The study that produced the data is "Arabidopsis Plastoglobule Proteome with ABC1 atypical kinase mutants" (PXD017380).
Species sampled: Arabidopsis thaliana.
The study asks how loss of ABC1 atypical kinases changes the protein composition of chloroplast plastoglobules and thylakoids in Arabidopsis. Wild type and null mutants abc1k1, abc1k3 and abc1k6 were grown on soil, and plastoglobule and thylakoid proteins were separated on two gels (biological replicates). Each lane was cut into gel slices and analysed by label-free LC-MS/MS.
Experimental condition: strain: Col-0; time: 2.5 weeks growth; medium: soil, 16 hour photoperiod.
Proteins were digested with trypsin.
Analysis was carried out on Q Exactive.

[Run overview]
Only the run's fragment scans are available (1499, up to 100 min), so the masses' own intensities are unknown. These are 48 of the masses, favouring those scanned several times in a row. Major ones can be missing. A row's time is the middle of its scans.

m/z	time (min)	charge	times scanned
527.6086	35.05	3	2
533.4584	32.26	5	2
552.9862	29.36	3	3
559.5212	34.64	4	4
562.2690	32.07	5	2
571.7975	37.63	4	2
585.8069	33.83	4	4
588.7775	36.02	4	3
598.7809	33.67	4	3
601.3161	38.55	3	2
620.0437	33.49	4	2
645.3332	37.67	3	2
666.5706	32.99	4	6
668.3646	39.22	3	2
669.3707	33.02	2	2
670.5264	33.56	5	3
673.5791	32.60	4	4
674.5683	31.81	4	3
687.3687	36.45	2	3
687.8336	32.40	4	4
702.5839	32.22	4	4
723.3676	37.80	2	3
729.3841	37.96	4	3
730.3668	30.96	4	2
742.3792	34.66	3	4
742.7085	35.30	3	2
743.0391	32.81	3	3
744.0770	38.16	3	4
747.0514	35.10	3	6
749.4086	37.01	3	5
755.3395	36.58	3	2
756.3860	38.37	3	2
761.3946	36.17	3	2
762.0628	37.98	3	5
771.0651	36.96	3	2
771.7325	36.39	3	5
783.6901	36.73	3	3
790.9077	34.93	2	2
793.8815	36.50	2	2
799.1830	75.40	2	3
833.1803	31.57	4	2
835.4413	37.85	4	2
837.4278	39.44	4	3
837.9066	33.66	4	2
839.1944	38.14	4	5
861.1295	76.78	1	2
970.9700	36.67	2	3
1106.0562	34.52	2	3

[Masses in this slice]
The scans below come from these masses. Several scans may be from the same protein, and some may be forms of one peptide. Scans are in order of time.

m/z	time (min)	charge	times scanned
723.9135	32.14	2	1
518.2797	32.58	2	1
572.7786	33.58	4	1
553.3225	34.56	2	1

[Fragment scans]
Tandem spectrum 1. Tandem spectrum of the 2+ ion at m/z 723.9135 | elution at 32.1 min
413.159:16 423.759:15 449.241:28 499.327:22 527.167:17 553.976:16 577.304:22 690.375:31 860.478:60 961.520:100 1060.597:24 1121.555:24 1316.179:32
Best match: LTTAVTGILQSGGTK, 0.90
From: hypothetical protein (AT9943_LOCUS6242, A0A7G2E8P3)
Annotation: y(10)+ = 961.520 | y(9)+ = 860.478 | y(7)+ = 690.375 | y(5)+ = 449.241 | y(11)+ = 1060.597 | y(6)+ = 577.304

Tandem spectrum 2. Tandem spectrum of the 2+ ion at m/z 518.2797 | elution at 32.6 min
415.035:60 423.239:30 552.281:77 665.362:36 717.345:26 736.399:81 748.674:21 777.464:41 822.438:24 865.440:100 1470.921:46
Best match: GIEAIETFR, 0.98
From: phosphoglucomutase (alpha-D-glucose-1,6-bisphosphate-dependent) (AT9943_LOCUS5174, A0A7G2E3S3)
Annotation: y(7)+ = 865.440 | y(6)+ = 736.399 | y(4)+ = 552.281 | y(5)+ = 665.362 | y(3)+ = 423.239

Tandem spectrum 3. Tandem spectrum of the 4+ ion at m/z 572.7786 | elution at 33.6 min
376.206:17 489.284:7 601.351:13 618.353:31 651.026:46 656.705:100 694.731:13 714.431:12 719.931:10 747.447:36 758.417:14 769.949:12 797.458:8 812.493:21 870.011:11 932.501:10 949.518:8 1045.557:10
Best match: unassigned

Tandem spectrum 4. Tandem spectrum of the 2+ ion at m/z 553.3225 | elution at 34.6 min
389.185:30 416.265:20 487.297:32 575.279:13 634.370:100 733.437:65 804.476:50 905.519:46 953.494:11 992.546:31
Best match: LSTAVFAGLAR, 0.99
From: phosphoglucomutase (alpha-D-glucose-1,6-bisphosphate-dependent) (AT9943_LOCUS5174, A0A7G2E3S3)
Annotation: y(6)+ = 634.370 | y(7)+ = 733.437 | y(8)+ = 804.476 | y(9)+ = 905.519 | y(5)+ = 487.297 | y(10)+ = 992.546 | y(4)+ = 416.265

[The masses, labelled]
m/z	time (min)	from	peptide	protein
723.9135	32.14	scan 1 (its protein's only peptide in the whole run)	LTTAVTGILQSGGTK	hypothetical protein (A0A7G2E8P3) (rests on one peptide)
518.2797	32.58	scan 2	GIEAIETFR	phosphoglucomutase (alpha-D-glucose-1,6-bisphosphate-dependent) (A0A7G2E3S3)
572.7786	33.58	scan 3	no label	-
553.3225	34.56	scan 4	LSTAVFAGLAR	phosphoglucomutase (alpha-D-glucose-1,6-bisphosphate-dependent) (A0A7G2E3S3)

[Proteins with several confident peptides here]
- Scans 2 and 4: 2 peptides of phosphoglucomutase (alpha-D-glucose-1,6-bisphosphate-dependent) (AT9943_LOCUS5174, A0A7G2E3S3). These scans cover residues 304-314 and 661-669 of its 783 residues.